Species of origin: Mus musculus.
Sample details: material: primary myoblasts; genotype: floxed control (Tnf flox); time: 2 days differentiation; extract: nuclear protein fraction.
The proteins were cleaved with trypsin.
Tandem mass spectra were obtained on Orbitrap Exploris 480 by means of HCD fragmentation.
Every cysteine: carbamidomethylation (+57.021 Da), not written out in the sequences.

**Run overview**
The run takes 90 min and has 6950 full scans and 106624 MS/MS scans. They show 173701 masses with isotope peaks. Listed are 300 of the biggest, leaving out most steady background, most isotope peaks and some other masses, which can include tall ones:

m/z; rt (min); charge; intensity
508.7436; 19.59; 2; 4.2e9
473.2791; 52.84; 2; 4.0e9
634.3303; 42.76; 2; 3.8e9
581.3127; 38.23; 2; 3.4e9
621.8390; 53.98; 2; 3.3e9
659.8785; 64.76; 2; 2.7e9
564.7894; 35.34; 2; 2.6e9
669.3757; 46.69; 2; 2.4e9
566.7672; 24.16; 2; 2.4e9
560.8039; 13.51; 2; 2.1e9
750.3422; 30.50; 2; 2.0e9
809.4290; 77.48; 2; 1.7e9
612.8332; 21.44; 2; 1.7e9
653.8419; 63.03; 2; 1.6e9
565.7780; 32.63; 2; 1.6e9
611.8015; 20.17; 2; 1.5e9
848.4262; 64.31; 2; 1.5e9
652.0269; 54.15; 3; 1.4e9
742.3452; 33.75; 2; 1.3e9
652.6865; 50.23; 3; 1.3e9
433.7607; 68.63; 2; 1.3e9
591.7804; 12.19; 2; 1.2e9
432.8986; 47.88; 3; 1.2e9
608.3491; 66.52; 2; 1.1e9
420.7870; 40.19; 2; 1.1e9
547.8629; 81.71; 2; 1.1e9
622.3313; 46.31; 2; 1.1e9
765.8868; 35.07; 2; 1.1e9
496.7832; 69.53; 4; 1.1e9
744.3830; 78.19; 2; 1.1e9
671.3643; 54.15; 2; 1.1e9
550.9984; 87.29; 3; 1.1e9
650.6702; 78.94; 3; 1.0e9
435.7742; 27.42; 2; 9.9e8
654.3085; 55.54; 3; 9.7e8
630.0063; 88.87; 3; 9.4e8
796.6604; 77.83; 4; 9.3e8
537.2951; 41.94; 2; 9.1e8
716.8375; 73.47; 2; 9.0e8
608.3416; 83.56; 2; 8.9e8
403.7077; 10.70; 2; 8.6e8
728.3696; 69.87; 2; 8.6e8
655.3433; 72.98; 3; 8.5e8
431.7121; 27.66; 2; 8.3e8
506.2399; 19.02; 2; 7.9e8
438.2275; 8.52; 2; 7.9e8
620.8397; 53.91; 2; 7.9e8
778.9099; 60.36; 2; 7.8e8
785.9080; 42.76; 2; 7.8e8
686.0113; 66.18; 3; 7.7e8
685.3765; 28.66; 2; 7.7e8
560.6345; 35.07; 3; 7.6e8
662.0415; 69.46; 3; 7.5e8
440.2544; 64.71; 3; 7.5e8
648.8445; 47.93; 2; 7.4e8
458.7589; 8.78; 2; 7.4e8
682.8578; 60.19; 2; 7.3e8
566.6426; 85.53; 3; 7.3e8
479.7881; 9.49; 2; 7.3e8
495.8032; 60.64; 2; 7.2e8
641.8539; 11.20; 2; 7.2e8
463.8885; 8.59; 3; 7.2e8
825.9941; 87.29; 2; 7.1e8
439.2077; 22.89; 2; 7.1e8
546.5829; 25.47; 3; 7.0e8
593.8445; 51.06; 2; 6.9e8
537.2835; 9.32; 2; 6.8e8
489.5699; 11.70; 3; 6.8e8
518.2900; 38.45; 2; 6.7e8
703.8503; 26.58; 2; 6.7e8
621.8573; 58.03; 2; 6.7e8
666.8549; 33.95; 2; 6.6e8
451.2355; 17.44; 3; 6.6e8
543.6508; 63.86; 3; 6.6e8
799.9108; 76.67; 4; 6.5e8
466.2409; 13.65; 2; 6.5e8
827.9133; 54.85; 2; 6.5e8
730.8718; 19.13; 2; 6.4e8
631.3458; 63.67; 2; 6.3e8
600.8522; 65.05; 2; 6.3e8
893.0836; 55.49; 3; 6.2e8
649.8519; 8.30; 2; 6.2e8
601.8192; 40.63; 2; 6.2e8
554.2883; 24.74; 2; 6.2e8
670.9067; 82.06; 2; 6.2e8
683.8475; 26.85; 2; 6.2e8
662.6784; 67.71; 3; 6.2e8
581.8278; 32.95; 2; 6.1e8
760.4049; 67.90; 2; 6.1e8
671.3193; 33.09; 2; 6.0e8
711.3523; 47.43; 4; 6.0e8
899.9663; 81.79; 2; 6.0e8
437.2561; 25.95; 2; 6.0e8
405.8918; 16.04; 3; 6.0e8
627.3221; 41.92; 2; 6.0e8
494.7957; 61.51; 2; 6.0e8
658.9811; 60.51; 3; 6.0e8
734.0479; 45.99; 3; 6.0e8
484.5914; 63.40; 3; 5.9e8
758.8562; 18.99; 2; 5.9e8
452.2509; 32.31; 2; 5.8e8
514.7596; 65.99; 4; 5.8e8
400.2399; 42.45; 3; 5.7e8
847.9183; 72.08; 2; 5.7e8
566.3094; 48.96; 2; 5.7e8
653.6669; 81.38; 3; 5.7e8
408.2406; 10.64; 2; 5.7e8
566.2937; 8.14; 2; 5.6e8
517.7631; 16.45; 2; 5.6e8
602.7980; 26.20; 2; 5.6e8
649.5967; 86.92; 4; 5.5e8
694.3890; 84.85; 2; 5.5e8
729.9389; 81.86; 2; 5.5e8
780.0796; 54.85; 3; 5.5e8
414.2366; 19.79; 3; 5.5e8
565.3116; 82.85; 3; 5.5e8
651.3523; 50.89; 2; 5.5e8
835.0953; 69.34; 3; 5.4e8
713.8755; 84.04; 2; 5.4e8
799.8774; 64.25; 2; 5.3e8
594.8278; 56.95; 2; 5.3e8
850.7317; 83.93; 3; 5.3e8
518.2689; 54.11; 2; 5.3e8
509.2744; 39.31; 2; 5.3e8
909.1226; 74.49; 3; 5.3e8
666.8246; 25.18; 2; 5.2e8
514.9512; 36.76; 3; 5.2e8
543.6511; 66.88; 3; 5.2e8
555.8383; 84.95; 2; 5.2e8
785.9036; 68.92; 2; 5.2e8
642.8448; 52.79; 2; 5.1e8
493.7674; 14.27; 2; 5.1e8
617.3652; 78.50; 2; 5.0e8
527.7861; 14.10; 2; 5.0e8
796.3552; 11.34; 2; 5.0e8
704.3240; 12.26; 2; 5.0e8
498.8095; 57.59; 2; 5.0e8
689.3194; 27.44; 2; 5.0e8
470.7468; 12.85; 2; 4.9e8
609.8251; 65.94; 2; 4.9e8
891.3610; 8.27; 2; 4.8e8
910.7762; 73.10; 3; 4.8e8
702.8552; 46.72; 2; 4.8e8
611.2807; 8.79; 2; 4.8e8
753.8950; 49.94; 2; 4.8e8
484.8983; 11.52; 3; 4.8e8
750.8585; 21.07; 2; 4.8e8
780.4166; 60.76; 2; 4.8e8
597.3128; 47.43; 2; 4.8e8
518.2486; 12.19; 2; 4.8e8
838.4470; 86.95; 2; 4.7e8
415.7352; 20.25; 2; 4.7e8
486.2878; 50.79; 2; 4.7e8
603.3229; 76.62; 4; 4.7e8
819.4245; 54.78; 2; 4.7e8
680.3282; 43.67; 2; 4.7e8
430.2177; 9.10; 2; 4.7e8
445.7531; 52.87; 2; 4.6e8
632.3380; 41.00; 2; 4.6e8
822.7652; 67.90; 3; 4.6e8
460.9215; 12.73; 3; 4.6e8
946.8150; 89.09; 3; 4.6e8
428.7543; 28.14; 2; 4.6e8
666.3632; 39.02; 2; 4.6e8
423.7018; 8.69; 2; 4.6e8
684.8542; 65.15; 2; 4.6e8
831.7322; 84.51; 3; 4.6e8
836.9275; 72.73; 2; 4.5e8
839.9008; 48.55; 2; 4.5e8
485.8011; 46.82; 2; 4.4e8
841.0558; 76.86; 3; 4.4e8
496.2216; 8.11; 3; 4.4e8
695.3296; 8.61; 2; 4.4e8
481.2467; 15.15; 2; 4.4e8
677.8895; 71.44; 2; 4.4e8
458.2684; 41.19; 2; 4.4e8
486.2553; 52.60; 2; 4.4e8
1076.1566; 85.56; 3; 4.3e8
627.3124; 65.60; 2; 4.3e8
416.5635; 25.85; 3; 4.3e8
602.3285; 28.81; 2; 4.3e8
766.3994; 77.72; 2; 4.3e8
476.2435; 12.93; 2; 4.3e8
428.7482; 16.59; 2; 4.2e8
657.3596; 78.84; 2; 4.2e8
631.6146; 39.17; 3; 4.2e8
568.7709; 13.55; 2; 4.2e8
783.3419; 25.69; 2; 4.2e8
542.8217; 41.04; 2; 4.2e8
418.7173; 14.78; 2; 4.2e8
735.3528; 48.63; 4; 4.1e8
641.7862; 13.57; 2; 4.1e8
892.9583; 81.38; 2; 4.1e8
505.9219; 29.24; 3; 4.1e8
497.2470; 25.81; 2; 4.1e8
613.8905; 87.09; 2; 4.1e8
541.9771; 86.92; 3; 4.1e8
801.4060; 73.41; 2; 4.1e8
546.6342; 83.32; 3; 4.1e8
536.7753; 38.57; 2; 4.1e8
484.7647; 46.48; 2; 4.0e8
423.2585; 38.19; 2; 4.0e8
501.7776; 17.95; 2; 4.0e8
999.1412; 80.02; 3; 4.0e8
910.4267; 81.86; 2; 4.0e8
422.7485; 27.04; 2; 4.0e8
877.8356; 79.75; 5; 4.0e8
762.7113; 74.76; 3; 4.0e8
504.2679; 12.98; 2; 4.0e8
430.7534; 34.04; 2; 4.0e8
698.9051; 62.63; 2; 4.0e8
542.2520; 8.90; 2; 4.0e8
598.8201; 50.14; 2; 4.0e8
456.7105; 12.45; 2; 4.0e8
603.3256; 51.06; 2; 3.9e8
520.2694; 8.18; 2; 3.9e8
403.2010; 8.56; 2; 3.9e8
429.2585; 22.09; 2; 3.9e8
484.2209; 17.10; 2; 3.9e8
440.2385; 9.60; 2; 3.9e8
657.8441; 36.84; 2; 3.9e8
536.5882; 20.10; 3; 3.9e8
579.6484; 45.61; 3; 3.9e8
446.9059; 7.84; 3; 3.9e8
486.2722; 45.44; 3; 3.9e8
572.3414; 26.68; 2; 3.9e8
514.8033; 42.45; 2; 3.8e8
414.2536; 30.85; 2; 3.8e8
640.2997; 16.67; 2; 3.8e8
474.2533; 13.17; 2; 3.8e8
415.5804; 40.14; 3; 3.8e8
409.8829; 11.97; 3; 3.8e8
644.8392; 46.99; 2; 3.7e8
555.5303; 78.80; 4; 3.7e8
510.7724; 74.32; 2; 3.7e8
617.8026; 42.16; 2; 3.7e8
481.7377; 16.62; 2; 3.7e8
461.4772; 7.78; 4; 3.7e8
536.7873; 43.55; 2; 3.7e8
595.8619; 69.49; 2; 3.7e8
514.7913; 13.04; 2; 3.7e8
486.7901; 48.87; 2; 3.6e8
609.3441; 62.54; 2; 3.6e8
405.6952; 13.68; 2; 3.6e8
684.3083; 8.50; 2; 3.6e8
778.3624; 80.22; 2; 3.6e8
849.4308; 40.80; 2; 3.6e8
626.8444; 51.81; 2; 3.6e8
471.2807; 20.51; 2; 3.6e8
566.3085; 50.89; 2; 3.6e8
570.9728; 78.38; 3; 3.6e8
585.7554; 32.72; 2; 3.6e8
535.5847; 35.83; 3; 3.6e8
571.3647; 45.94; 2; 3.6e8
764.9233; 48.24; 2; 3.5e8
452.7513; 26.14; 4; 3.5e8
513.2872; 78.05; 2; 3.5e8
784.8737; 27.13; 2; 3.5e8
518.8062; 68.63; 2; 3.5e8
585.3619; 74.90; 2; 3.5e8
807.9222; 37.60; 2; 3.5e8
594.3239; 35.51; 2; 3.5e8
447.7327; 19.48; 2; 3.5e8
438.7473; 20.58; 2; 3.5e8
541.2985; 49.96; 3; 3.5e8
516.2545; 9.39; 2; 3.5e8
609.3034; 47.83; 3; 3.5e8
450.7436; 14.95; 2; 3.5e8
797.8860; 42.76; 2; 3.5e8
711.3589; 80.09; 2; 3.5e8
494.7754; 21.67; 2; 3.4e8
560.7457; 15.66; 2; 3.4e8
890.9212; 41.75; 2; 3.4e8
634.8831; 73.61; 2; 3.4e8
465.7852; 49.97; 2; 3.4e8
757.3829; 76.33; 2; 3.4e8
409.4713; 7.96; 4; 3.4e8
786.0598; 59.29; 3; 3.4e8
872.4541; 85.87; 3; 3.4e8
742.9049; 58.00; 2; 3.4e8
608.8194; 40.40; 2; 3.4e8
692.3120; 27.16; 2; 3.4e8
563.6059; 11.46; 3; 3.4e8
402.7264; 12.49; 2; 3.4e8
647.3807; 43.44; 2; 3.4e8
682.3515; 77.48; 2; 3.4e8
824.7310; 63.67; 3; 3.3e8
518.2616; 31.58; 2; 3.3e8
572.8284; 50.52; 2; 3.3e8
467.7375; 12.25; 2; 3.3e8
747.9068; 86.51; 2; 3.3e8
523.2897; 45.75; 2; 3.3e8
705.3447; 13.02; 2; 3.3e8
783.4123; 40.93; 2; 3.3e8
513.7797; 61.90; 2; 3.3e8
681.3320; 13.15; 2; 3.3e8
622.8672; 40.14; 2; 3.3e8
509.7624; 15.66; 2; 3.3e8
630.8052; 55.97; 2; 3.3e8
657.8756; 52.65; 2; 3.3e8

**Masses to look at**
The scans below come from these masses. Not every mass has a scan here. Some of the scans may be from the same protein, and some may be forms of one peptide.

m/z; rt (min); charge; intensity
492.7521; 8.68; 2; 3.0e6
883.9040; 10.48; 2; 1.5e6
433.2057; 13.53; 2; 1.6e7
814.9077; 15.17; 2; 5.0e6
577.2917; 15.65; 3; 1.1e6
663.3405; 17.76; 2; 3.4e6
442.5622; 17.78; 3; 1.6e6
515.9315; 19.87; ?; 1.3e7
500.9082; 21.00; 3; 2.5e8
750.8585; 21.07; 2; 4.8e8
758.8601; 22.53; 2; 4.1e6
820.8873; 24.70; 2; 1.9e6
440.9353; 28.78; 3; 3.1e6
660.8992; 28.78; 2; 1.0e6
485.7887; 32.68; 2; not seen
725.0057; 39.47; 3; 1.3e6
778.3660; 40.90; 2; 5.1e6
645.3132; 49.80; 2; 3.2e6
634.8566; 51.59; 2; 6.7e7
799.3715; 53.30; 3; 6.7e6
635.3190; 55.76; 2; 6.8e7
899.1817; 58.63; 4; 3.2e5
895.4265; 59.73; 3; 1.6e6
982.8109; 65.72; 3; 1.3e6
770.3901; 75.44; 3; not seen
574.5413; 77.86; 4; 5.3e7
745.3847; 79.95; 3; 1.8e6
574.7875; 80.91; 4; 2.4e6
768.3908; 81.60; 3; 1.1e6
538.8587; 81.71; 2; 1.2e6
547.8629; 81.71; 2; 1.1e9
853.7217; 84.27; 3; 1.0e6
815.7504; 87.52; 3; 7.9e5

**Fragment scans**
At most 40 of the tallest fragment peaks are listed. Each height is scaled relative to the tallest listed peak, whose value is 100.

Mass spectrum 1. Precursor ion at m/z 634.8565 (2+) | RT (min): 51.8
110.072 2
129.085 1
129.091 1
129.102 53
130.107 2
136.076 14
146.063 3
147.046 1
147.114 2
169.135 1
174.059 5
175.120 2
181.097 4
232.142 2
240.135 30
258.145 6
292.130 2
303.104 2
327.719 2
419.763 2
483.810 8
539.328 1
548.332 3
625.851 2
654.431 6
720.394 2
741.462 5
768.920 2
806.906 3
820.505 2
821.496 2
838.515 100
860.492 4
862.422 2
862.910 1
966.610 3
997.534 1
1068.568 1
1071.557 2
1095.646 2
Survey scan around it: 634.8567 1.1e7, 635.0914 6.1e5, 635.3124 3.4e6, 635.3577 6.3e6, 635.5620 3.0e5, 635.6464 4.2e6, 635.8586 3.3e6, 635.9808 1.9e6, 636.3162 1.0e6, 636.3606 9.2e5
Fragment annotation: y1-H2O+ 129.102, y2-H2O+ 258.145, y7+ 860.492, parent-H2O++ 625.851, imm. H 110.072, y1-H2O+ isotope 130.107, y1+ 147.114, y8+ 997.534, y9+ 1068.568
Proposed sequence: SLAHPNLFIEK (confidence 65%); else another sequence or form (confidence 35%)
Source protein: Serine/Arginine-related protein 53 (Rsrc1, Q9DBU6), if the peptide is right

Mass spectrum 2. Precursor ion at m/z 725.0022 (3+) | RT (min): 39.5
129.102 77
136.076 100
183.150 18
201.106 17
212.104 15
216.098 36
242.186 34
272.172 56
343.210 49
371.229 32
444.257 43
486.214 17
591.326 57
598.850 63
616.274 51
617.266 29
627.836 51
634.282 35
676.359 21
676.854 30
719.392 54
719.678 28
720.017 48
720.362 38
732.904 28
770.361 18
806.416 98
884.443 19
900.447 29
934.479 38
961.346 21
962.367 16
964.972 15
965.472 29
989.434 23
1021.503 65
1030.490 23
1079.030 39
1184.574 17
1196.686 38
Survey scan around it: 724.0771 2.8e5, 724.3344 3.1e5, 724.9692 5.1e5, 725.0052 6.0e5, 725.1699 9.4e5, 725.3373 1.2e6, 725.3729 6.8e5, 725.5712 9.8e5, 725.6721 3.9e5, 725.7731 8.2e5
Fragment annotation: imm. Y 136.076, y7+ 806.416, y9+ 1021.503, y5+ 591.326, y2+ 272.172, y6+ 719.392, b6-H2O+ 616.274, y3+ 343.210, y4+ 444.257, y8+ 934.479, internal NT 216.098, b6+ 634.282, b6-NH3+ 617.266, b10+ 989.434, y14++ 770.361, y10+ 1184.574, internal PN 212.104
Proposed sequence: PSFSNTPNSGYSQSQFTAPR (confidence 99%)
Source protein: Caprin-1 (Caprin1, Q60865)

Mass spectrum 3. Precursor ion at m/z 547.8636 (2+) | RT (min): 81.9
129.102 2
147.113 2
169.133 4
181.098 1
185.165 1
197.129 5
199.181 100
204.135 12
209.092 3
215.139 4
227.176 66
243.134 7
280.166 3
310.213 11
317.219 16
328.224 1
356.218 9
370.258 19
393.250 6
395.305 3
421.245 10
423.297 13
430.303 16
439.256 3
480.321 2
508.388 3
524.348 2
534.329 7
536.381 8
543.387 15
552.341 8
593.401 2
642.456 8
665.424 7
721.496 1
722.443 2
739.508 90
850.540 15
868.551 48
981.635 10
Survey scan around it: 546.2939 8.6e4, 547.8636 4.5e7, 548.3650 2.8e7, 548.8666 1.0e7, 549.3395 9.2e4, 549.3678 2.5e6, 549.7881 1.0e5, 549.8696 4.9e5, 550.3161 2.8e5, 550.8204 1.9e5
Fragment annotation: a2+ 199.181, y7+ 739.508, b2+ 227.176, y8+ 868.551, y7++ 370.258, y3+ 317.219, y4+ 430.303, y5+ 543.387, y8-H2O+ 850.540, internal PVLL 423.297, y2+ 204.135, internal PVL 310.213, y9+ 981.635, b3+ 356.218, b5+ 552.341, internal PVLLL 536.381, y6+ 642.456, internal LE 243.134, b6+ 665.424, b5-H2O+ 534.329, internal PV 197.129, internal LE-CO 215.139, internal PV-CO 169.133, internal LEPV 439.256, y1+ 147.113, internal PVLLLG 593.401, y1-H2O+ 129.102, a5+ 524.348, a3+ 328.224
Proposed sequence: LLEPVLLLGK (confidence 99%)
Source protein: Small ribosomal subunit protein uS9 (Rps16, P14131)

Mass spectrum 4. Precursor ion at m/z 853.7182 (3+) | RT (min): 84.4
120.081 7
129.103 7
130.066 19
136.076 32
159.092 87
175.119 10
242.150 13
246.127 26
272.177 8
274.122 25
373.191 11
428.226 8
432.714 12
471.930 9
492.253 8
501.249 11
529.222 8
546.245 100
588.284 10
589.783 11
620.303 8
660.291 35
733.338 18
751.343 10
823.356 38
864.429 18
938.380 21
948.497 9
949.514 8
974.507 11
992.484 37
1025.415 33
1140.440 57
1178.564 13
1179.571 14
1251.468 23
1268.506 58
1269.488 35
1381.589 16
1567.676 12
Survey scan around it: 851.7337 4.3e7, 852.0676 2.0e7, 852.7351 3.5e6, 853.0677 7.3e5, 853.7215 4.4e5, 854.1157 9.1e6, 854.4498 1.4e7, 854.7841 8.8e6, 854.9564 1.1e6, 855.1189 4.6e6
Fragment annotation: y4+ 546.245, imm. W 159.092, y10+ 1268.506, y9+ 1140.440, y6+ 823.356, b8+ 992.484, y5+ 660.291, y8+ 1025.415, imm. Y 136.076, a2+ 246.127, b2+ 274.122, y10-NH3+ 1251.468, y7+ 938.380, b6-H2O+ 733.338, b7+ 864.429, y11+ 1381.589, b9+ isotope 1179.571, b9+ 1178.564, internal LQ 242.150, y12+ 1567.676, b4+ 501.249, b3+ 373.191, b5+ 588.284, b6+ 751.343, y1+ 175.119, y4-NH3+ 529.222
Proposed sequence: CIVQSYLQWLQDSDYNPNCR (confidence 99%)
Source protein: Zinc finger protein-like 1 (Zfpl1, Q9DB43)

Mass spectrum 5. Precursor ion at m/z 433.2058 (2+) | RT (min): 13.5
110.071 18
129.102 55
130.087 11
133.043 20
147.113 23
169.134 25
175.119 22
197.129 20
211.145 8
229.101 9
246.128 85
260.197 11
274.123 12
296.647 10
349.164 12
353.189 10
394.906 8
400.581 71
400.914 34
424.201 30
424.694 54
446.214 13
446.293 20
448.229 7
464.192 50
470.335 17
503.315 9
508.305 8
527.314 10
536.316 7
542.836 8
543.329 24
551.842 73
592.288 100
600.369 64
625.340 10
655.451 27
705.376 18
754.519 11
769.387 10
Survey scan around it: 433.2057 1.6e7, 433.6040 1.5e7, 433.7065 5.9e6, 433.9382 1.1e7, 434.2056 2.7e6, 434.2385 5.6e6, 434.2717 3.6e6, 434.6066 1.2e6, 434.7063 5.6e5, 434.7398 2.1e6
Fragment annotation: y5+ 592.288, a2+ 246.128, parent-NH3++ 424.694, parent-H2O++ 424.201, y1+ 175.119, a1+ 133.043, y6+ 705.376, b2+ 274.123, y5++ 296.647, y6++ 353.189
Proposed sequence: CLNVGM[+15.9949]R (confidence 85%); else another sequence or form (confidence 15%)
Source protein: Nuclear receptor subfamily 1 group I member 3 (Nr1i3, O35627)

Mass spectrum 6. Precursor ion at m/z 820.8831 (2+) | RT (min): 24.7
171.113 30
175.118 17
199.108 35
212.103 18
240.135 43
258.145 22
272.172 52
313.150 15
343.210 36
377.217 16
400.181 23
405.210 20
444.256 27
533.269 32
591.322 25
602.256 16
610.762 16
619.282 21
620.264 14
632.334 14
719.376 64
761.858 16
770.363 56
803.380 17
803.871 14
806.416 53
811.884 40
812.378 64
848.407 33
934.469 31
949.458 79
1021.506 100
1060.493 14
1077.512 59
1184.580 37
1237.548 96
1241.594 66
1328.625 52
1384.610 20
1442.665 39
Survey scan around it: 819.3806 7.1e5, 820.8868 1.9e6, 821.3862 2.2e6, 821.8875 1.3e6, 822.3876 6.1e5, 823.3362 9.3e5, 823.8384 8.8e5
Against scan 2, this peptide measures about 532.23 Da lighter. Recurring here: scan 2's y4+, y5+, y6+, y7+, y8+, y9+, y10+ and y14++.
Fragment annotation: y9+ 1021.506, y11+ 1241.594, parent-NH3++ 812.378, y6+ 719.376, y14++ 770.363, y7+ 806.416, y12+ 1328.625, y2+ 272.172, parent-H2O++ 811.884, y13+ 1442.665, y10+ 1184.580, y3+ 343.210, b2+ 199.108, y8+ 934.469, a2+ 171.113, y4+ 444.256, y5+ 591.322, b4+ 400.181, internal PN 212.103, y1+ 175.118, b6-H2O+ 602.256, y14-NH3++ 761.858, b3+ 313.150, b6+ 620.264
Proposed sequence: TPNSGYSQSQFTAPR (confidence 90%)
Source protein: Caprin-1 (Caprin1, Q60865)

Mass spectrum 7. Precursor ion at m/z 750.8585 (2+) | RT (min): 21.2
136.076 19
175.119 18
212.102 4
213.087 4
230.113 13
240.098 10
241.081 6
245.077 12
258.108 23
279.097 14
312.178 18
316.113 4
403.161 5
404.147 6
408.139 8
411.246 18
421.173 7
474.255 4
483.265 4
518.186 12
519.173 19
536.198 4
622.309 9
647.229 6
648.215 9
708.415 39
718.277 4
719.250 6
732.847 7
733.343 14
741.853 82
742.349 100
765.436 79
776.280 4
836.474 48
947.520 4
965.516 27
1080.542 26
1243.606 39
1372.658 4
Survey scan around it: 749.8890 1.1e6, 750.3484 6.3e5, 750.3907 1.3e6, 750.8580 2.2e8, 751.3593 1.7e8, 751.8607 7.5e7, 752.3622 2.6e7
Fragment annotation: parent-NH3++ 742.349, parent-H2O++ 741.853, y7+ 765.436, y8+ 836.474, y11+ 1243.606, y6+ 708.415, y9+ 965.516, y10+ 1080.542, b2+ 258.108, imm. Y 136.076, b4-NH3+ 519.173, y1+ 175.119, y2+ 312.178, y3+ 411.246, internal YD 279.097, a2+ 230.113, internal DE 245.077, b4-H2O+ 518.186, b2-H2O+ 240.098, b5-NH3+ 648.215, y11++ 622.309, internal EYD 408.139, b3+ 421.173, b3-NH3+ 404.147, b5-H2O+ 647.229, b2-NH3+ 241.081, b6-NH3+ 719.250, b3-H2O+ 403.161, b4+ 536.198, internal DEA 316.113, y9-H2O++ 474.255, y9++ 483.265, y12+ 1372.658, b7-NH3+ 776.280
Proposed sequence: QEYDEAGPSIVHR (confidence 99%)
Source protein: Actin, alpha skeletal muscle (Acta1, P68134) (or a close relative)

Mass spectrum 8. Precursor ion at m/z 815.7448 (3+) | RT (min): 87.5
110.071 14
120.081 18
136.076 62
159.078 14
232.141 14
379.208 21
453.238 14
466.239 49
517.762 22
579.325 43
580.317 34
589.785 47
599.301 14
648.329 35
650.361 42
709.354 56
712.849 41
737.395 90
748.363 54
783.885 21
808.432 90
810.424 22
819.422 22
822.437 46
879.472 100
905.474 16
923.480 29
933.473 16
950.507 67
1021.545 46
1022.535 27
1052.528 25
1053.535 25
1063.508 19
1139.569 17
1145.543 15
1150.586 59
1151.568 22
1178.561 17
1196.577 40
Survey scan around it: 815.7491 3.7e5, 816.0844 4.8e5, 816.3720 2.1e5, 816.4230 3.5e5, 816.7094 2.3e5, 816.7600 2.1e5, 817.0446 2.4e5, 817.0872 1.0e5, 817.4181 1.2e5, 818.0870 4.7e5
Fragment annotation: y9+ 879.472, y7+ 737.395, y8+ 808.432, y10+ 950.507, y12+ 1150.586, b6+ 709.354, b14++ 748.363, y4+ 466.239, b11-H2O++ 589.785, y11+ 1021.545, b7+ 822.437, y5+ 579.325, y6+ 650.361, b13++ 712.849, b11+ 1196.577, b12++ 648.329, b5+ 580.317, b8+ 923.480, b9+ isotope 1053.535, b9+ 1052.528, b9-H2O++ 517.762, b15++ 783.885, y3+ 379.208, imm. F 120.081, b10+ 1139.569, b11-H2O+ 1178.561, y19++ 933.473, b8-H2O+ 905.474, imm. H 110.071, b8-H2O++ 453.238, y2+ 232.141, internal AS 159.078
Proposed sequence: HETVLELTESGVEAAAASAISFGR (confidence 99%)
Source protein: Plasma protease C1 inhibitor (Serping1, P97290)

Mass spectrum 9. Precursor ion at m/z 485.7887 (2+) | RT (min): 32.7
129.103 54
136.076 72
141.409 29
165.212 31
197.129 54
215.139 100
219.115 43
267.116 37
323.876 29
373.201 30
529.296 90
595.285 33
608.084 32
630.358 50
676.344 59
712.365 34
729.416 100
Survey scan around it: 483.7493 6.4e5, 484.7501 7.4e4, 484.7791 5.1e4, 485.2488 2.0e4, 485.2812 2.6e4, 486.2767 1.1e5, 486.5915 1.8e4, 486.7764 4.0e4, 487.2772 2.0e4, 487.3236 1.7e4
Fragment annotation: y7+ 729.416, b6+ 529.296
Proposed sequence: AGLLSSPVAR (confidence 60%); else another sequence or form (confidence 40%)
Source protein: Voltage-dependent T-type calcium channel subunit alpha (Cacna1g, Q5SUF7), if the peptide is right

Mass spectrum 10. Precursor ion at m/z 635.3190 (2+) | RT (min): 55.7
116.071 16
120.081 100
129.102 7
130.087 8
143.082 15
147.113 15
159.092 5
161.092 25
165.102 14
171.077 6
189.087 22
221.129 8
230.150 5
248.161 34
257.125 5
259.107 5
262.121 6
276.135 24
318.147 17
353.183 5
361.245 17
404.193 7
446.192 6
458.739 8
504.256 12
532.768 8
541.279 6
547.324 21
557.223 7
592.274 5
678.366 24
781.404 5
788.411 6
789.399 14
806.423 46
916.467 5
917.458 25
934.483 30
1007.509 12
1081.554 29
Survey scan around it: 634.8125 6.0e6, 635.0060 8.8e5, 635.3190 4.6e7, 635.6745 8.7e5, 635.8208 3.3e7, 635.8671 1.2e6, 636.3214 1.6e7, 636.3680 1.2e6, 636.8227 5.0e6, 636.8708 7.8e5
Fragment annotation: imm. F 120.081, y6+ 806.423, y2+ 248.161, y7+ 934.483, y8+ 1081.554, a2+ 161.092, y7-NH3+ 917.458, internal FQ 276.135, y5+ 678.366, b2+ 189.087, y4+ 547.324, b3-H2O+ 318.147, y3+ 361.245, y1+ 147.113, y6-NH3+ 789.399, y7-H2O++ 458.739, y8-NH3++ 532.768, y1-NH3+ 130.087, y1-H2O+ 129.102, internal FQQ 404.193, b2-H2O+ 171.077, y8++ 541.279, y6-H2O+ 788.411, y2-H2O+ 230.150, b5+ 592.274, imm. W 159.092, y7-H2O+ 916.467, internal QQ 257.125
Proposed sequence: STFQQMWITK (confidence 99%)
Source protein: Actin, alpha skeletal muscle (Acta1, P68134)

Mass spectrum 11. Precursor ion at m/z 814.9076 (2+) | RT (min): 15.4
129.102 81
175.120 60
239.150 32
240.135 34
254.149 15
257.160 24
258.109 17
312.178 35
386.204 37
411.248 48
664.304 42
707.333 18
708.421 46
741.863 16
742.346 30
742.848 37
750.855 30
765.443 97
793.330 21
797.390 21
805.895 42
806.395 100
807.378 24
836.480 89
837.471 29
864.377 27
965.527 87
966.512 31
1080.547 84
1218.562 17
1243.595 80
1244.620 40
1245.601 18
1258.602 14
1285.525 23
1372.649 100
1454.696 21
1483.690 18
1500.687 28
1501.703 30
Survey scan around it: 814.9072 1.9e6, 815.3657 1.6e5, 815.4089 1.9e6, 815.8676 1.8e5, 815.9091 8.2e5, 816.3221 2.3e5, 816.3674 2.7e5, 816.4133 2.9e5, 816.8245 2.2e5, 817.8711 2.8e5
Against scan 7, this peptide measures about 128.10 Da heavier. Recurring here: scan 7's y3+, y6+, y7+, y8+, y9+, y10+, y11+ and y12+. Shifted by that mass: that scan's b2+ to 386.204 (b3+ here), b4+ to 664.304 (b5+ here).
Fragment annotation: parent-NH3++ 806.395, y12+ 1372.649, y7+ 765.443, y8+ 836.480, y9+ 965.527, y10+ 1080.547, y11+ 1243.595, y1+ 175.120, y3+ 411.248, y6+ 708.421, parent-H2O++ 805.895, b5+ 664.304, b3+ 386.204, y13-NH3++ isotope 742.848, y2+ 312.178, b2-NH3+ 240.135, b2-H2O+ 239.150, y13++ 750.855, y13-NH3++ 742.346, y13+ 1500.687, b7+ 864.377, b2+ 257.160, b13+ 1454.696, b6+ 793.330, y13-NH3+ 1483.690, b11+ 1218.562, internal QE 258.109, y13-H2O++ 741.863
Proposed sequence: KQEYDEAGPSIVHR (confidence 99%)
Source protein: Actin, alpha skeletal muscle (Acta1, P68134) (or a close relative)

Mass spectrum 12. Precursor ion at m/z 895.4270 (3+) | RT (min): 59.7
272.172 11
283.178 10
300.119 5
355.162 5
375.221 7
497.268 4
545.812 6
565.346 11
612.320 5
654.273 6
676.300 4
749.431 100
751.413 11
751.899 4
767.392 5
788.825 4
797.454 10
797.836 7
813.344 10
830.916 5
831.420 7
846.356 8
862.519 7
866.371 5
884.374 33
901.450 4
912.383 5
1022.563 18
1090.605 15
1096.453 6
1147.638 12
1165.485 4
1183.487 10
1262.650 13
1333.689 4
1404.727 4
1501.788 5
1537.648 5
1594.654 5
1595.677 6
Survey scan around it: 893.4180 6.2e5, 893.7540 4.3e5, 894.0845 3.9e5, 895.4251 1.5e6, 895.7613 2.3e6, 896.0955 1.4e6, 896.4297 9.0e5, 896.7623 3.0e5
Fragment annotation: y7+ 749.431, b9+ 884.374, y10+ 1090.605, y12+ 1262.650, y11+ 1147.638, y2+ 272.172, y5+ 565.346, b12+ 1183.487, y5++ 283.178, b8+ 813.344, b18++ 846.356, y8+ 862.519, y7++ 375.221, b17++ 797.836, b11+ 1096.453, y10++ 545.812, internal PDS 300.119, b9-H2O+ 866.371, b16+ 1537.648, y15+ 1501.788, internal PAAD 355.162, b17+ 1594.654, y13+ 1333.689, b17-H2O++ 788.825, b12-H2O+ 1165.485, b14++ 676.300, y14+ 1404.727
Proposed sequence: SEHSN[+0.9840]GTVAPDSPAADGPMLPSPPVPR (confidence 85%); else another sequence or form (confidence 15%)
Source protein: Junctophilin-2 (Jph2, Q9ET78)

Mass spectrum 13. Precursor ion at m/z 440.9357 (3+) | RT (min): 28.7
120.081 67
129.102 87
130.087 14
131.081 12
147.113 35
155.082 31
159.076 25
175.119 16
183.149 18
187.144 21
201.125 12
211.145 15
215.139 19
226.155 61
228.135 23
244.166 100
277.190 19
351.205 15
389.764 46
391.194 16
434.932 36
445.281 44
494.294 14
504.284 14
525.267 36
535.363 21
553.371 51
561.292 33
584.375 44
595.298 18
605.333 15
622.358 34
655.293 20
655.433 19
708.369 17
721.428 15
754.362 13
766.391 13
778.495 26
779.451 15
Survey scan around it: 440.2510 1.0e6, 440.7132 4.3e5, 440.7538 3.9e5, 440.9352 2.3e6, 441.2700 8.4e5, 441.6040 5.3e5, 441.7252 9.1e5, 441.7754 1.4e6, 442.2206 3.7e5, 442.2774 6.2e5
Fragment annotation: y2+ 244.166, y1-H2O+ 129.102, y2-H2O+ 226.155, y5+ 553.371, y7++ 389.764, y8-H2O++ 445.281, parent-H2O+++ 434.932, b5-H2O+ 525.267, y1+ 147.113, internal PKPIV 535.363, y5++ 277.190, y1-NH3+ 130.087
Proposed sequence: QATLEPKPIVPK (confidence 90%)
Source protein: Junctophilin-2 (Jph2, Q9ET78)

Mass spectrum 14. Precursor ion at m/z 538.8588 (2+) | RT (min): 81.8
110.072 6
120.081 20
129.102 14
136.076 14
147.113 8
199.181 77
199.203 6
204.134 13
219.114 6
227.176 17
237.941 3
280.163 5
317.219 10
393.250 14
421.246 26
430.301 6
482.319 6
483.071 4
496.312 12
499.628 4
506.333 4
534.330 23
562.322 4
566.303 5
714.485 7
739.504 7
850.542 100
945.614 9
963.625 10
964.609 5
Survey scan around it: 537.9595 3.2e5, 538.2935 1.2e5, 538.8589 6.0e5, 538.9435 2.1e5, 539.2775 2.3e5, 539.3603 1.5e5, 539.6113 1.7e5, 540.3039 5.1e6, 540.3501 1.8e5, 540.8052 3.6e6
Relative to scan 3, this peptide measures about 18.01 Da lighter. Recurring here: scan 3's b2+, y1+, y2+, y3+, y4+ and y7+. Shifted by that mass: scan 3's b5+ to 534.330, y8+ to 850.542, y9+ to 963.625.
Fragment annotation: y8+ 850.542, a2+ 199.181, internal LE[-18.0106]PV 421.246, b5+ 534.330, b2+ 227.176, y1-H2O+ 129.102, y2+ 204.134, y9+ 963.625, y3+ 317.219, y9-H2O+ 945.614, y1+ 147.113, y7+ 739.504, y9++ 482.319, y4+ 430.301, a5+ 506.333
Proposed sequence: LLE[-18.0106]PVLLLGK (confidence 90%)
Source protein: Small ribosomal subunit protein uS9 (Rps16, P14131)

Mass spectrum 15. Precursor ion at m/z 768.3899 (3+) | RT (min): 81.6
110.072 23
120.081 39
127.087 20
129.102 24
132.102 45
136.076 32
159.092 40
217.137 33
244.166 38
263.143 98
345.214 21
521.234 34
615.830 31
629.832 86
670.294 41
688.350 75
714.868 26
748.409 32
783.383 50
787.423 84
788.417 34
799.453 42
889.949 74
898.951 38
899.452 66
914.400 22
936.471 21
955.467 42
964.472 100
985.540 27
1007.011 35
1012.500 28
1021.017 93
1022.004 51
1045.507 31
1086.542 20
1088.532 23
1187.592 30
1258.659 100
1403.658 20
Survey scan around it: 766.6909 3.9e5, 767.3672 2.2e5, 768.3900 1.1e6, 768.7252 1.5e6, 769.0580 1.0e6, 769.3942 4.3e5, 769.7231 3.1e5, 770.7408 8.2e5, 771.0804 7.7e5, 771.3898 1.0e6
Fragment annotation: y7+ 787.423, y6+ 688.350, b7+ 799.453, imm. W 159.092, y2+ 244.166, y11+ 1187.592, b8+ 985.540, y1-H2O+ 129.102, y3+ 345.214, b12+ 1403.658
Proposed sequence: KLIDSLEWMDDGLVN[+0.9840]DITPK (confidence 85%); else another sequence or form (confidence 15%)
Source protein: Fatty acyl-CoA reductase 1 (Far1, Q922J9)

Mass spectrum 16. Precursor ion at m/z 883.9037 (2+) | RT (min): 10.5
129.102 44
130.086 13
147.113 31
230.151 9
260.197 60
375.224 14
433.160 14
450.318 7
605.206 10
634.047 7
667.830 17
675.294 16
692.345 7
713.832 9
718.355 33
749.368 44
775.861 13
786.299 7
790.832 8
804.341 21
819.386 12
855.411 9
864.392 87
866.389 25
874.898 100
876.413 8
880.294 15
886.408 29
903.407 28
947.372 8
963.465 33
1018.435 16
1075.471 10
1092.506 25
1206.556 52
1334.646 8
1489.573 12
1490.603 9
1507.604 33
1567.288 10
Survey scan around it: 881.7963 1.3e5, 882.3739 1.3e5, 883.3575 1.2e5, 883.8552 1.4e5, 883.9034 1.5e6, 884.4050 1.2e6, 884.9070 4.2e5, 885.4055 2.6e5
Fragment annotation: parent-H2O++ 874.898, y8+ 864.392, y2+ 260.197, y11+ 1206.556, y7+ 749.368, y1-H2O+ 129.102, y9+ 963.465, b14+ 1507.604, y13++ 718.355, y1+ 147.113, b8+ 903.407, y10+ 1092.506, b7+ 804.341, y12++ 667.830, b6+ 675.294, b9+ 1018.435, y3+ 375.224, b4+ 433.160, y14++ 775.861, y1-NH3+ 130.086, y15++ 819.386, b14-H2O+ 1489.573, b10+ 1075.471, internal TK 230.151, b14-NH3+ 1490.603, y12+ 1334.646, y6+ 692.345
Proposed sequence: ESDTKNEVN[+0.9840]GTSEDIK (confidence 99%)
Source protein: Luc7-like protein 3 (Luc7l3, Q5SUF2)

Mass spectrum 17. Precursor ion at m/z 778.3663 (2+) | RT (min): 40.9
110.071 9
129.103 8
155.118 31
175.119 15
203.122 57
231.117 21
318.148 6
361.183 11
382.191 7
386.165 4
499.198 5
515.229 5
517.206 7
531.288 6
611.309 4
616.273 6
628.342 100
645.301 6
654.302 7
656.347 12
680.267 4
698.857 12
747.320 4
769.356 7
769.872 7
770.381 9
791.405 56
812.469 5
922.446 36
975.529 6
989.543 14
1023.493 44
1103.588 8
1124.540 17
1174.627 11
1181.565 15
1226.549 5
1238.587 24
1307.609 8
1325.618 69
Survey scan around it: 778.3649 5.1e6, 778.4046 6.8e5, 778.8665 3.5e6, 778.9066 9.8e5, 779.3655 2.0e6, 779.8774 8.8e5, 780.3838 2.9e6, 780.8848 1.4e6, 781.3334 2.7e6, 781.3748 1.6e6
Fragment annotation: y6+ 628.342, y13+ 1325.618, a2+ 203.122, y7+ 791.405, y9+ 1023.493, y8+ 922.446, y12+ 1238.587, b2+ 231.117, y10+ 1124.540, y11+ 1181.565, y1+ 175.119, y3+ 361.183, y13-H2O+ 1307.609, parent-H2O++ 769.356, y13-H2O++ 654.302, b3+ 318.148, b7-H2O+ 616.273, y5+ 531.288, b6-H2O+ 515.229, y6-NH3+ 611.309, b8-H2O+ 747.320
Proposed sequence: VMSGGTTMYPGIADR (confidence 99%)
Source protein: Actin, alpha skeletal muscle (Acta1, P68134)

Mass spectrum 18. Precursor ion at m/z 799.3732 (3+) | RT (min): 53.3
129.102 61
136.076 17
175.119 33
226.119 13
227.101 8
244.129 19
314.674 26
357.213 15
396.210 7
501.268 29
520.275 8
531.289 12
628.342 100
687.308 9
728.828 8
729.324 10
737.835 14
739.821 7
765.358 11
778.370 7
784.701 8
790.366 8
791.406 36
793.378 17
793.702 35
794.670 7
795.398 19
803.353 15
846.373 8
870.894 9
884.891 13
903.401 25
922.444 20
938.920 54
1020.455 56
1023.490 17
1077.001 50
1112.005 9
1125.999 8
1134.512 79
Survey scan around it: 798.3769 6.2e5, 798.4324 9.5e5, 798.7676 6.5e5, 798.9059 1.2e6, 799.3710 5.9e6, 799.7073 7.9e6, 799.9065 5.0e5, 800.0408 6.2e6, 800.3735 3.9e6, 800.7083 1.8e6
Fragment annotation: none made
Proposed sequence: unknown

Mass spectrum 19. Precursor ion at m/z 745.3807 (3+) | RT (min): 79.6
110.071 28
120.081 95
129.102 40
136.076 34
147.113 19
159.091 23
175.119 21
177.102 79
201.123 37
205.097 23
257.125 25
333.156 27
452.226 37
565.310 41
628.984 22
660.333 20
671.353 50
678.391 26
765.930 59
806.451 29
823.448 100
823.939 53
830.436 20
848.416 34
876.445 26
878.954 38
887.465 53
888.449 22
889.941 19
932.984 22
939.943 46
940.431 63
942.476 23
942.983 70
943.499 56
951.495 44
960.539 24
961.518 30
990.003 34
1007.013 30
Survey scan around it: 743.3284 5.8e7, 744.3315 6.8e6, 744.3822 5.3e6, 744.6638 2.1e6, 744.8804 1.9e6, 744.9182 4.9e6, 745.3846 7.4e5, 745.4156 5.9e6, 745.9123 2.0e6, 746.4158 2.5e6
Fragment annotation: imm. F 120.081, a2+ 177.102, y16-NH3++ 942.983, y13++ 765.930, y15++ 887.465, y16++ 951.495, y17-NH3++ 1007.013, y7-NH3+ 806.451, imm. H 110.071, b3+ 333.156, internal QQ 257.125, y8+ 960.539, b2+ 205.097, y1+ 175.119
Proposed sequence: GFQQQDSQELLHHLLDAVR (confidence 90%)
Source protein: Ubiquitin carboxyl-terminal hydrolase 45 (Usp45, Q8K387)

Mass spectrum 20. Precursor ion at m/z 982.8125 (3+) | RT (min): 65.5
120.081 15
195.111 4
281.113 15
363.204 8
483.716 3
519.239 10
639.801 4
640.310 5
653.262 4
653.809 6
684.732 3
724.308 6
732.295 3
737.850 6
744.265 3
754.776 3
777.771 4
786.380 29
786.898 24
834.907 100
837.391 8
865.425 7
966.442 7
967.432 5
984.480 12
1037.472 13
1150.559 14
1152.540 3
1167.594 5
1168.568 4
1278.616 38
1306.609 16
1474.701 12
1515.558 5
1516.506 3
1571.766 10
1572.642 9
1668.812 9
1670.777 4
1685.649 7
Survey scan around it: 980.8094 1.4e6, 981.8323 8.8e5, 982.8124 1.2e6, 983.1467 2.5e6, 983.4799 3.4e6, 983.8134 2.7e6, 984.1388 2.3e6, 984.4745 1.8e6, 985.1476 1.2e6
Fragment annotation: y15++ 834.907, b12+ 1278.616, y14++ 786.380, y11+ 1306.609, b11+ 1150.559, b10+ 1037.472, y13+ 1474.701, y14+ 1571.766, b10++ 519.239, y15+ 1668.812, internal PPPA 363.204, b8+ 837.391, b9+ 966.442, y7+ 865.425, b7+ 724.308, y11++ 653.809, y13++ 737.850, internal PP 195.111, b9++ 483.716
Proposed sequence: PASEHMAIEALQPPPAPSQEPEVAMYR (confidence 90%)
Source protein: Junctophilin-2 (Jph2, Q9ET78)

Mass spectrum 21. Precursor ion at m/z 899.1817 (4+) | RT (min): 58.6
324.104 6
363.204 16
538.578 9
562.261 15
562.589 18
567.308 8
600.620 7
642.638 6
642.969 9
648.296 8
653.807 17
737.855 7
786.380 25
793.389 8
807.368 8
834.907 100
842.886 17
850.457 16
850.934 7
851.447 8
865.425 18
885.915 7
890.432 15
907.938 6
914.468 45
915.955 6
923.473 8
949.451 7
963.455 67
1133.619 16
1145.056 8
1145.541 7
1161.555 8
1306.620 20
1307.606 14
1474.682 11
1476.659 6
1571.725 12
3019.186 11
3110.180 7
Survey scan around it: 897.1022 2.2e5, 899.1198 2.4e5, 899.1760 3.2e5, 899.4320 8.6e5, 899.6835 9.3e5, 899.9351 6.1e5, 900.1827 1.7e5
Relative to scan 20, this peptide measures about 647.28 Da heavier. The peaks in common include scan 20's y7+, y11+, y11++, y13+, y13++, y14++ and y15++. Shifted by that mass, divided by the ion's charge: that scan's b9++ to 807.368 (b14++ here), b10++ to 842.886 (b15++ here).
Fragment annotation: y15++ 834.907, b17++ 963.455, b17-H3PO4++ 914.468, y14++ 786.380, y11+ 1306.620, y7+ 865.425, b15++ 842.886, y11++ 653.807, internal PPPA 363.204, b15+++ 562.261, b16-H2O++ 890.432, y13+ 1474.682, b17+++ isotope 642.969, b14+++ 538.578, b14++ 807.368, b5+ 648.296, y13++ 737.855, b2+ 324.104, b17+++ 642.638
Proposed sequence: RS[+79.9663]PARPASEHMAIEALQPPPAPSQEPEVAMYR (confidence 85%); else another sequence or form (confidence 15%)
Source protein: Junctophilin-2 (Jph2, Q9ET78)

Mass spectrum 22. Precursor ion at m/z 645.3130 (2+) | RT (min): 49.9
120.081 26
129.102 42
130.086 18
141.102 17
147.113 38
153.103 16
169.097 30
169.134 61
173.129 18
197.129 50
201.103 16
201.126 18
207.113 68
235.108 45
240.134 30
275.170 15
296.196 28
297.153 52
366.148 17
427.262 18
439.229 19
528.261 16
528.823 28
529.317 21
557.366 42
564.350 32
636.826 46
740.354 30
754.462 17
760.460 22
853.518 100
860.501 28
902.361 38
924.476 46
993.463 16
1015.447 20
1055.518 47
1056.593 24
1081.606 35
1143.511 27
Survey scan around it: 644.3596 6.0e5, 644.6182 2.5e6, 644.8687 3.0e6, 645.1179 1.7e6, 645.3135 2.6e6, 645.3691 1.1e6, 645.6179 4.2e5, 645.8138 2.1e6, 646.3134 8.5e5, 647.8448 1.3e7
Fragment annotation: a2+ 207.113, y9+ 1055.518, y8+ 924.476, b2+ 235.108, y1-H2O+ 129.102, y1+ 147.113, b8+ 902.361, y6+ 740.354, b10+ 1143.511, imm. F 120.081, b9+ 1015.447, y1-NH3+ 130.086, b3+ 366.148, y9++ 528.261, y2+ 275.170
Proposed sequence: SFMALSQDIQK with a sodium ion in place of a proton (+21.982 Da); the site is not settled (confidence 90%)
Source protein: Caprin-1 (Caprin1, Q60865)

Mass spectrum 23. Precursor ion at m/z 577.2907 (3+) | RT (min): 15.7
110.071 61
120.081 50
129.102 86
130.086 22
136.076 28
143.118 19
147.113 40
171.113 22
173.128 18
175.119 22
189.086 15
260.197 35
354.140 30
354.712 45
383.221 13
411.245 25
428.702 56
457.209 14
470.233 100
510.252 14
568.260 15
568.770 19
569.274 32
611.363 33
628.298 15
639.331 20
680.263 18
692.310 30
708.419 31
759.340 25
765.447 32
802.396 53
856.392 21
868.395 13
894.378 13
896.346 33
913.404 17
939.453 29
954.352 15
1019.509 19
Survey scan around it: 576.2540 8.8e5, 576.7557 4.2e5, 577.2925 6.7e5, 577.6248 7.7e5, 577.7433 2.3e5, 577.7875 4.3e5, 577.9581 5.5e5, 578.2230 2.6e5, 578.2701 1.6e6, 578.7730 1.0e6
Relative to scan 11, the neutral mass is about 101.05 Da heavier. The peaks in common include that scan's y1+, y3+, y6+ and y7+. Shifted by that mass: scan 11's b6+ to 894.378 (b7+ here).
Fragment annotation: b4-NH3+ 470.233, imm. H 110.071, y6++ 354.712, y5+ 611.363, y7+ 765.447, y6+ 708.419, imm. Y 136.076, y3+ 411.245, y1+ 175.119, b7+ 894.378, y7++ 383.221
Proposed sequence: TKQEYDEAGPSIVHR (confidence 85%); else another sequence or form (confidence 15%)
Source protein: Actin, alpha skeletal muscle (Acta1, P68134)

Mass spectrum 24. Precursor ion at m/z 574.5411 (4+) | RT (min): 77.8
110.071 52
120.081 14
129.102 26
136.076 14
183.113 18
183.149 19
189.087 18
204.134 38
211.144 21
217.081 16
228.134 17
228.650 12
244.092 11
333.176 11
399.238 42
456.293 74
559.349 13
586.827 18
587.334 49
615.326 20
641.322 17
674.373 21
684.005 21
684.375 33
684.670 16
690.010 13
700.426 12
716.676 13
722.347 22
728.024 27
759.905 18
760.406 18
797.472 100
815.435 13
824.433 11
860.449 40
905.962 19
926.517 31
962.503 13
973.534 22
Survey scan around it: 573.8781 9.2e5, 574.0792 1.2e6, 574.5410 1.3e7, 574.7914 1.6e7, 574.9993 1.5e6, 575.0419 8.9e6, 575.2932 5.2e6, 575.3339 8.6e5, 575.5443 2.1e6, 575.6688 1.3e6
Fragment annotation: imm. H 110.071, y7+ 860.449, y2+ 204.134, y18+++ 728.024, y1-H2O+ 129.102, y8+ 973.534, y6+ 674.373, y15++ 905.962, y13++ isotope 760.406, y13++ 759.905, b2+ 228.134, imm. Y 136.076, y5+ 559.349, y17+++ 690.010, y3+ 333.176, y14++ 824.433
Proposed sequence: LNEQYEHASIHLWDLLEGK (confidence 99%)
Source protein: Caprin-1 (Caprin1, Q60865)
Probable co-eluting peptide: LKEAELLEPLMPAIR, 3+, precursor 575.00. Ions: y4+ 456.293, y5+ 587.334, b7+ 797.472, b8+ 926.517

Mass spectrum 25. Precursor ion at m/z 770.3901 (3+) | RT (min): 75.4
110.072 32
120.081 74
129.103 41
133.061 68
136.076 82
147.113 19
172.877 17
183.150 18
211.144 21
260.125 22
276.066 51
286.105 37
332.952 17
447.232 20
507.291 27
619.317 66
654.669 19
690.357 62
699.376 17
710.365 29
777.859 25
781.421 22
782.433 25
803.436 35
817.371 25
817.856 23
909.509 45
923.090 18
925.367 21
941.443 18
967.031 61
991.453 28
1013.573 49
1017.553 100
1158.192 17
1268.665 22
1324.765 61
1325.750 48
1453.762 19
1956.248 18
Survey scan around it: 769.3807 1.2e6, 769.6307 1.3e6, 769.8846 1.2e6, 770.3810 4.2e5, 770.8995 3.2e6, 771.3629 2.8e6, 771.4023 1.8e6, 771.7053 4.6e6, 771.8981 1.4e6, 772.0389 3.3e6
Fragment annotation: y20++ 1017.553, y6+ 619.317, y7+ 690.357, y13+ 1324.765, y19++ 967.031, b2+ 276.066, y10+ 1013.573, y18++ 909.509, y8+ 803.436, imm. H 110.072, y10++ 507.291, internal TAS 260.125, internal LP 211.144, y4+ 447.232, internal LP-CO 183.150
Proposed sequence: DCTN[+0.9840]GVSLHPTLPLLATASGQR (confidence 90%)
Source protein: Telomerase Cajal body protein 1 (Wrap53, Q8VC51)

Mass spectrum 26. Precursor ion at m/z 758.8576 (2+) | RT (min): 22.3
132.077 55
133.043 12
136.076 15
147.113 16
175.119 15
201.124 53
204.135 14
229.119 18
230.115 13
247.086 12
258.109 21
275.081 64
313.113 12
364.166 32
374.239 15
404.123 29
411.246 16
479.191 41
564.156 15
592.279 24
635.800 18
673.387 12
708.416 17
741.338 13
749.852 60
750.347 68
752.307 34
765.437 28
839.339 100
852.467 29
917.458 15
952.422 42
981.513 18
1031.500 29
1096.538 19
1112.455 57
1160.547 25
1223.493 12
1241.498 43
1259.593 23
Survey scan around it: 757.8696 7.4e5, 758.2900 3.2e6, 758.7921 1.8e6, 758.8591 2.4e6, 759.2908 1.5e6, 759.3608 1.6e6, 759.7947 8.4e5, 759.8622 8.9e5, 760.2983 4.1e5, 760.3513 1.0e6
Fragment annotation: none made
Proposed sequence: no peptide assigned

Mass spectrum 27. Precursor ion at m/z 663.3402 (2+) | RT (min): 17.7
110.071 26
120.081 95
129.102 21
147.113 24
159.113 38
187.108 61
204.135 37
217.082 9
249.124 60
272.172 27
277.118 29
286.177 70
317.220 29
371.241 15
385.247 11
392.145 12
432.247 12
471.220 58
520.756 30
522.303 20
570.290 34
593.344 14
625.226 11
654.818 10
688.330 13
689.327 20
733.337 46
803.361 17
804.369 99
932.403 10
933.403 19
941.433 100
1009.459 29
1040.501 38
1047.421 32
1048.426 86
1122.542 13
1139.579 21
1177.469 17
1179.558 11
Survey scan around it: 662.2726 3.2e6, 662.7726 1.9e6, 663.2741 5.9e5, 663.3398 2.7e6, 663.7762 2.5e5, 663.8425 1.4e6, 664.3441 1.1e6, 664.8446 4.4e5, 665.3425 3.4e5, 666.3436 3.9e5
Fragment annotation: y9+ 941.433, y8+ 804.369, b3+ 286.177, b2+ 187.108, y9++ 471.220, y7+ 733.337, a2+ 159.113, y10+ 1040.501, y2+ 204.135, y11++ 570.290, y10++ 520.756, y3+ 317.220, b10+ 1009.459, imm. H 110.071, y1+ 147.113, y11+ 1139.579, y1-H2O+ 129.102, b5+ 522.303, b6+ 593.344, b11+ 1122.542, y4+ 432.247, b4+ 385.247, b12+ 1179.558
Proposed sequence: SVVVHAGEDDLGK (confidence 99%)
Source protein: Extracellular superoxide dismutase [Cu-Zn] (Sod3, O09164)
Probable co-eluting peptide: FEDEDSDDVPR, 2+, precursor 662.27. Ions: y2+ 272.172, b2+ 277.118, y3+ 371.241, b3+ 392.145, y6+ 688.330, y8+ 932.403, y9+ 1047.421

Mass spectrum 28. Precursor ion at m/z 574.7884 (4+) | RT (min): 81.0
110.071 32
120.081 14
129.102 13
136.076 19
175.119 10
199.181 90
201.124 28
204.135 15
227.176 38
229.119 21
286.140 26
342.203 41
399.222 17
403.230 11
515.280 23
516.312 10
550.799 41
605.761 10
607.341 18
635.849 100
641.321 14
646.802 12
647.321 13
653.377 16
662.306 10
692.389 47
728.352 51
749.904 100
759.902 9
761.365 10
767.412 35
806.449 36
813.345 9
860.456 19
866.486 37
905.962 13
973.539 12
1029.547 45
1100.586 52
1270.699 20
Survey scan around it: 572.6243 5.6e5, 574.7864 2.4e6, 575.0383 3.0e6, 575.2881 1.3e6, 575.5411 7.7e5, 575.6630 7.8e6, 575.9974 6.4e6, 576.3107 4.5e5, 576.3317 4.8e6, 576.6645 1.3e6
Against scan 24, this peptide measures about 0.99 Da heavier. Shared peaks include scan 24's y2+, y7+, y8+, y13++ and y15++. Moved by the same mass, divided by the ion's charge: scan 24's b2+ to 229.119, y18+++ to 728.352.
Fragment annotation: y18+++ 728.352, internal DLL 342.203, imm. H 110.071, a2+ 201.124, b2+ 229.119, imm. Y 136.076, y7+ 860.456, y2+ 204.135, y1-H2O+ 129.102, y15++ 905.962, y8+ 973.539, b11++ 662.306, y13++ 759.902
Proposed sequence: LN[+0.9840]EQYEHASIHLWDLLEGK (confidence 90%)
Source protein: Caprin-1 (Caprin1, Q60865)

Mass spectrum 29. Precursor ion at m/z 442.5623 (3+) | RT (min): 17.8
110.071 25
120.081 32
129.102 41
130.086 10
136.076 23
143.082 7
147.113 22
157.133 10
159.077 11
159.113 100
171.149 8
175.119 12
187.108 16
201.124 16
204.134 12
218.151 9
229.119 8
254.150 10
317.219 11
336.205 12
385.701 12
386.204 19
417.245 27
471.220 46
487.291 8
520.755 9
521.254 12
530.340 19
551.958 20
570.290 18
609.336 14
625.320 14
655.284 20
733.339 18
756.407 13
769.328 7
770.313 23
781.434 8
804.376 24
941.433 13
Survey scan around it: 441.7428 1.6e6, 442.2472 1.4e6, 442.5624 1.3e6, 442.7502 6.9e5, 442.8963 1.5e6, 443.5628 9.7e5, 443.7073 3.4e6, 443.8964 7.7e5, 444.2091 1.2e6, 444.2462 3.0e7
The same neutral mass as scan 27, at another charge and at about the same time. The peaks in common include that scan's y2+, y3+, y7+, y8+, y9+, y9++, y10++ and y11++.
Fragment annotation: y3++ 159.113, y9++ 471.220, y1-H2O+ 129.102, imm. H 110.071, y8+ 804.376, y1+ 147.113, y11++ 570.290, y7+ 733.339, b2+ 187.108, internal DL-CO 201.124, y9+ 941.433, y2+ 204.134, internal VVH 336.205, y3+ 317.219, y1-NH3+ 130.086, y10++ 520.755, internal DL 229.119
Proposed sequence: SVVVHAGEDDLGK (confidence 99%)
Source protein: Extracellular superoxide dismutase [Cu-Zn] (Sod3, O09164)

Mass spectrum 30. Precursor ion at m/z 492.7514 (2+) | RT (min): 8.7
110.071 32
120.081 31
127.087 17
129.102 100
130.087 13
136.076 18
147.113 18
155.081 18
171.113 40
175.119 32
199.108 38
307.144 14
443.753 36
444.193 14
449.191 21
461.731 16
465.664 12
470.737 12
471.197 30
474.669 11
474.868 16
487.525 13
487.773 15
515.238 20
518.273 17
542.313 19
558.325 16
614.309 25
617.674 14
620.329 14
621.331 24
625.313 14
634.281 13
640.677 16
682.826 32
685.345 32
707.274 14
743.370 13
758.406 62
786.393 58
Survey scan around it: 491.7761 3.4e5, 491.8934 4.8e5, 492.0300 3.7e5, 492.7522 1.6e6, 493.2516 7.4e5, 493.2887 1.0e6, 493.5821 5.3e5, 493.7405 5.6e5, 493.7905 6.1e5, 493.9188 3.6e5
Fragment annotation: y1-H2O+ 129.102, y7+ 786.393, a2+ 171.113, b2+ 199.108, imm. H 110.071, y6+ 685.345, y5+ 614.309, y4+ 515.238, y1+ 147.113, y2+ 307.144, y1-NH3+ 130.087
Proposed sequence: [+26.0157]-TATAVAHCK (confidence 70%); else another sequence or form (confidence 30%)
Source protein: Small ribosomal subunit protein uS9 (Rps16, P14131), if the peptide is right

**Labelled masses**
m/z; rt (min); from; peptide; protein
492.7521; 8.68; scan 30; [+26.0157]-TATAVAHCK (uncertain); Rps16, if the peptide is right
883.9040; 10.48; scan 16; ESDTKNEVN[+0.9840]GTSEDIK; Luc7l3
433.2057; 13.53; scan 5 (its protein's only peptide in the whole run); CLNVGM[+15.9949]R; Nr1i3 (rests on one peptide)
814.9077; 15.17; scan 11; KQEYDEAGPSIVHR; Acta1 (or a close relative)
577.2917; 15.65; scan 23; TKQEYDEAGPSIVHR; Acta1
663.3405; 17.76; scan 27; SVVVHAGEDDLGK; Sod3
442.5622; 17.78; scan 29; SVVVHAGEDDLGK; Sod3
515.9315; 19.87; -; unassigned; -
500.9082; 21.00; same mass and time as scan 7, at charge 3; QEYDEAGPSIVHR; Acta1 (or a close relative)
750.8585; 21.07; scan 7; QEYDEAGPSIVHR; Acta1 (or a close relative)
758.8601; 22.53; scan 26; unassigned; -
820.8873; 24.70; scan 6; TPNSGYSQSQFTAPR; Caprin1
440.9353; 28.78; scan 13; QATLEPKPIVPK; Jph2
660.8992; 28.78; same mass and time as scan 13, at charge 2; QATLEPKPIVPK; Jph2
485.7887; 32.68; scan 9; AGLLSSPVAR (uncertain); Cacna1g, if the peptide is right
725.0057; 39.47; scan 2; PSFSNTPNSGYSQSQFTAPR; Caprin1
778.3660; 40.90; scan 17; VMSGGTTMYPGIADR; Acta1
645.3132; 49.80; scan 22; SFMALSQDIQK plus a sodium ion in place of a proton (+21.982 Da), site not determined; Caprin1
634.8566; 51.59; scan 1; SLAHPNLFIEK (uncertain); Rsrc1, if the peptide is right
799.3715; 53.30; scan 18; unassigned; -
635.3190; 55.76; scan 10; STFQQMWITK; Acta1
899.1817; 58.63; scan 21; RS[+79.9663]PARPASEHMAIEALQPPPAPSQEPEVAMYR; Jph2
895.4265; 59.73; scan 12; SEHSN[+0.9840]GTVAPDSPAADGPMLPSPPVPR; Jph2
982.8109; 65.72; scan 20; PASEHMAIEALQPPPAPSQEPEVAMYR; Jph2
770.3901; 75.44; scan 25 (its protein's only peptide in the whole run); DCTN[+0.9840]GVSLHPTLPLLATASGQR; Wrap53 (rests on one peptide)
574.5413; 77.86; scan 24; LNEQYEHASIHLWDLLEGK; Caprin1
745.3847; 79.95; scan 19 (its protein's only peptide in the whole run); GFQQQDSQELLHHLLDAVR; Usp45 (rests on one peptide)
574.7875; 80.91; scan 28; LN[+0.9840]EQYEHASIHLWDLLEGK; Caprin1
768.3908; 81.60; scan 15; KLIDSLEWMDDGLVN[+0.9840]DITPK; Far1
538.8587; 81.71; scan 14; LLE[-18.0106]PVLLLGK; Rps16
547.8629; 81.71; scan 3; LLEPVLLLGK; Rps16
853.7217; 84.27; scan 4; CIVQSYLQWLQDSDYNPNCR; Zfpl1
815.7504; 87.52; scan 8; HETVLELTESGVEAAAASAISFGR; Serping1

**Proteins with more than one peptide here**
- Scans 2, 6, 22, 24 and 28: 4 peptides of Caprin-1 (Caprin1, Q60865). These scans cover residues 113-123, 201-219 and 639-658 of its 707 residues.
- Scans 7, 10, 11, 17 and 23: 5 peptides of Actin, alpha skeletal muscle (Acta1, P68134). These scans cover residues 300-314 and 352-374 of its 377 residues. 2 of the peptides could also come from a close relative.
- Scans 12, 13, 20 and 21: 4 peptides of Junctophilin-2 (Jph2, Q9ET78). These scans cover residues 168-194, 526-557 and 619-630 of its 696 residues.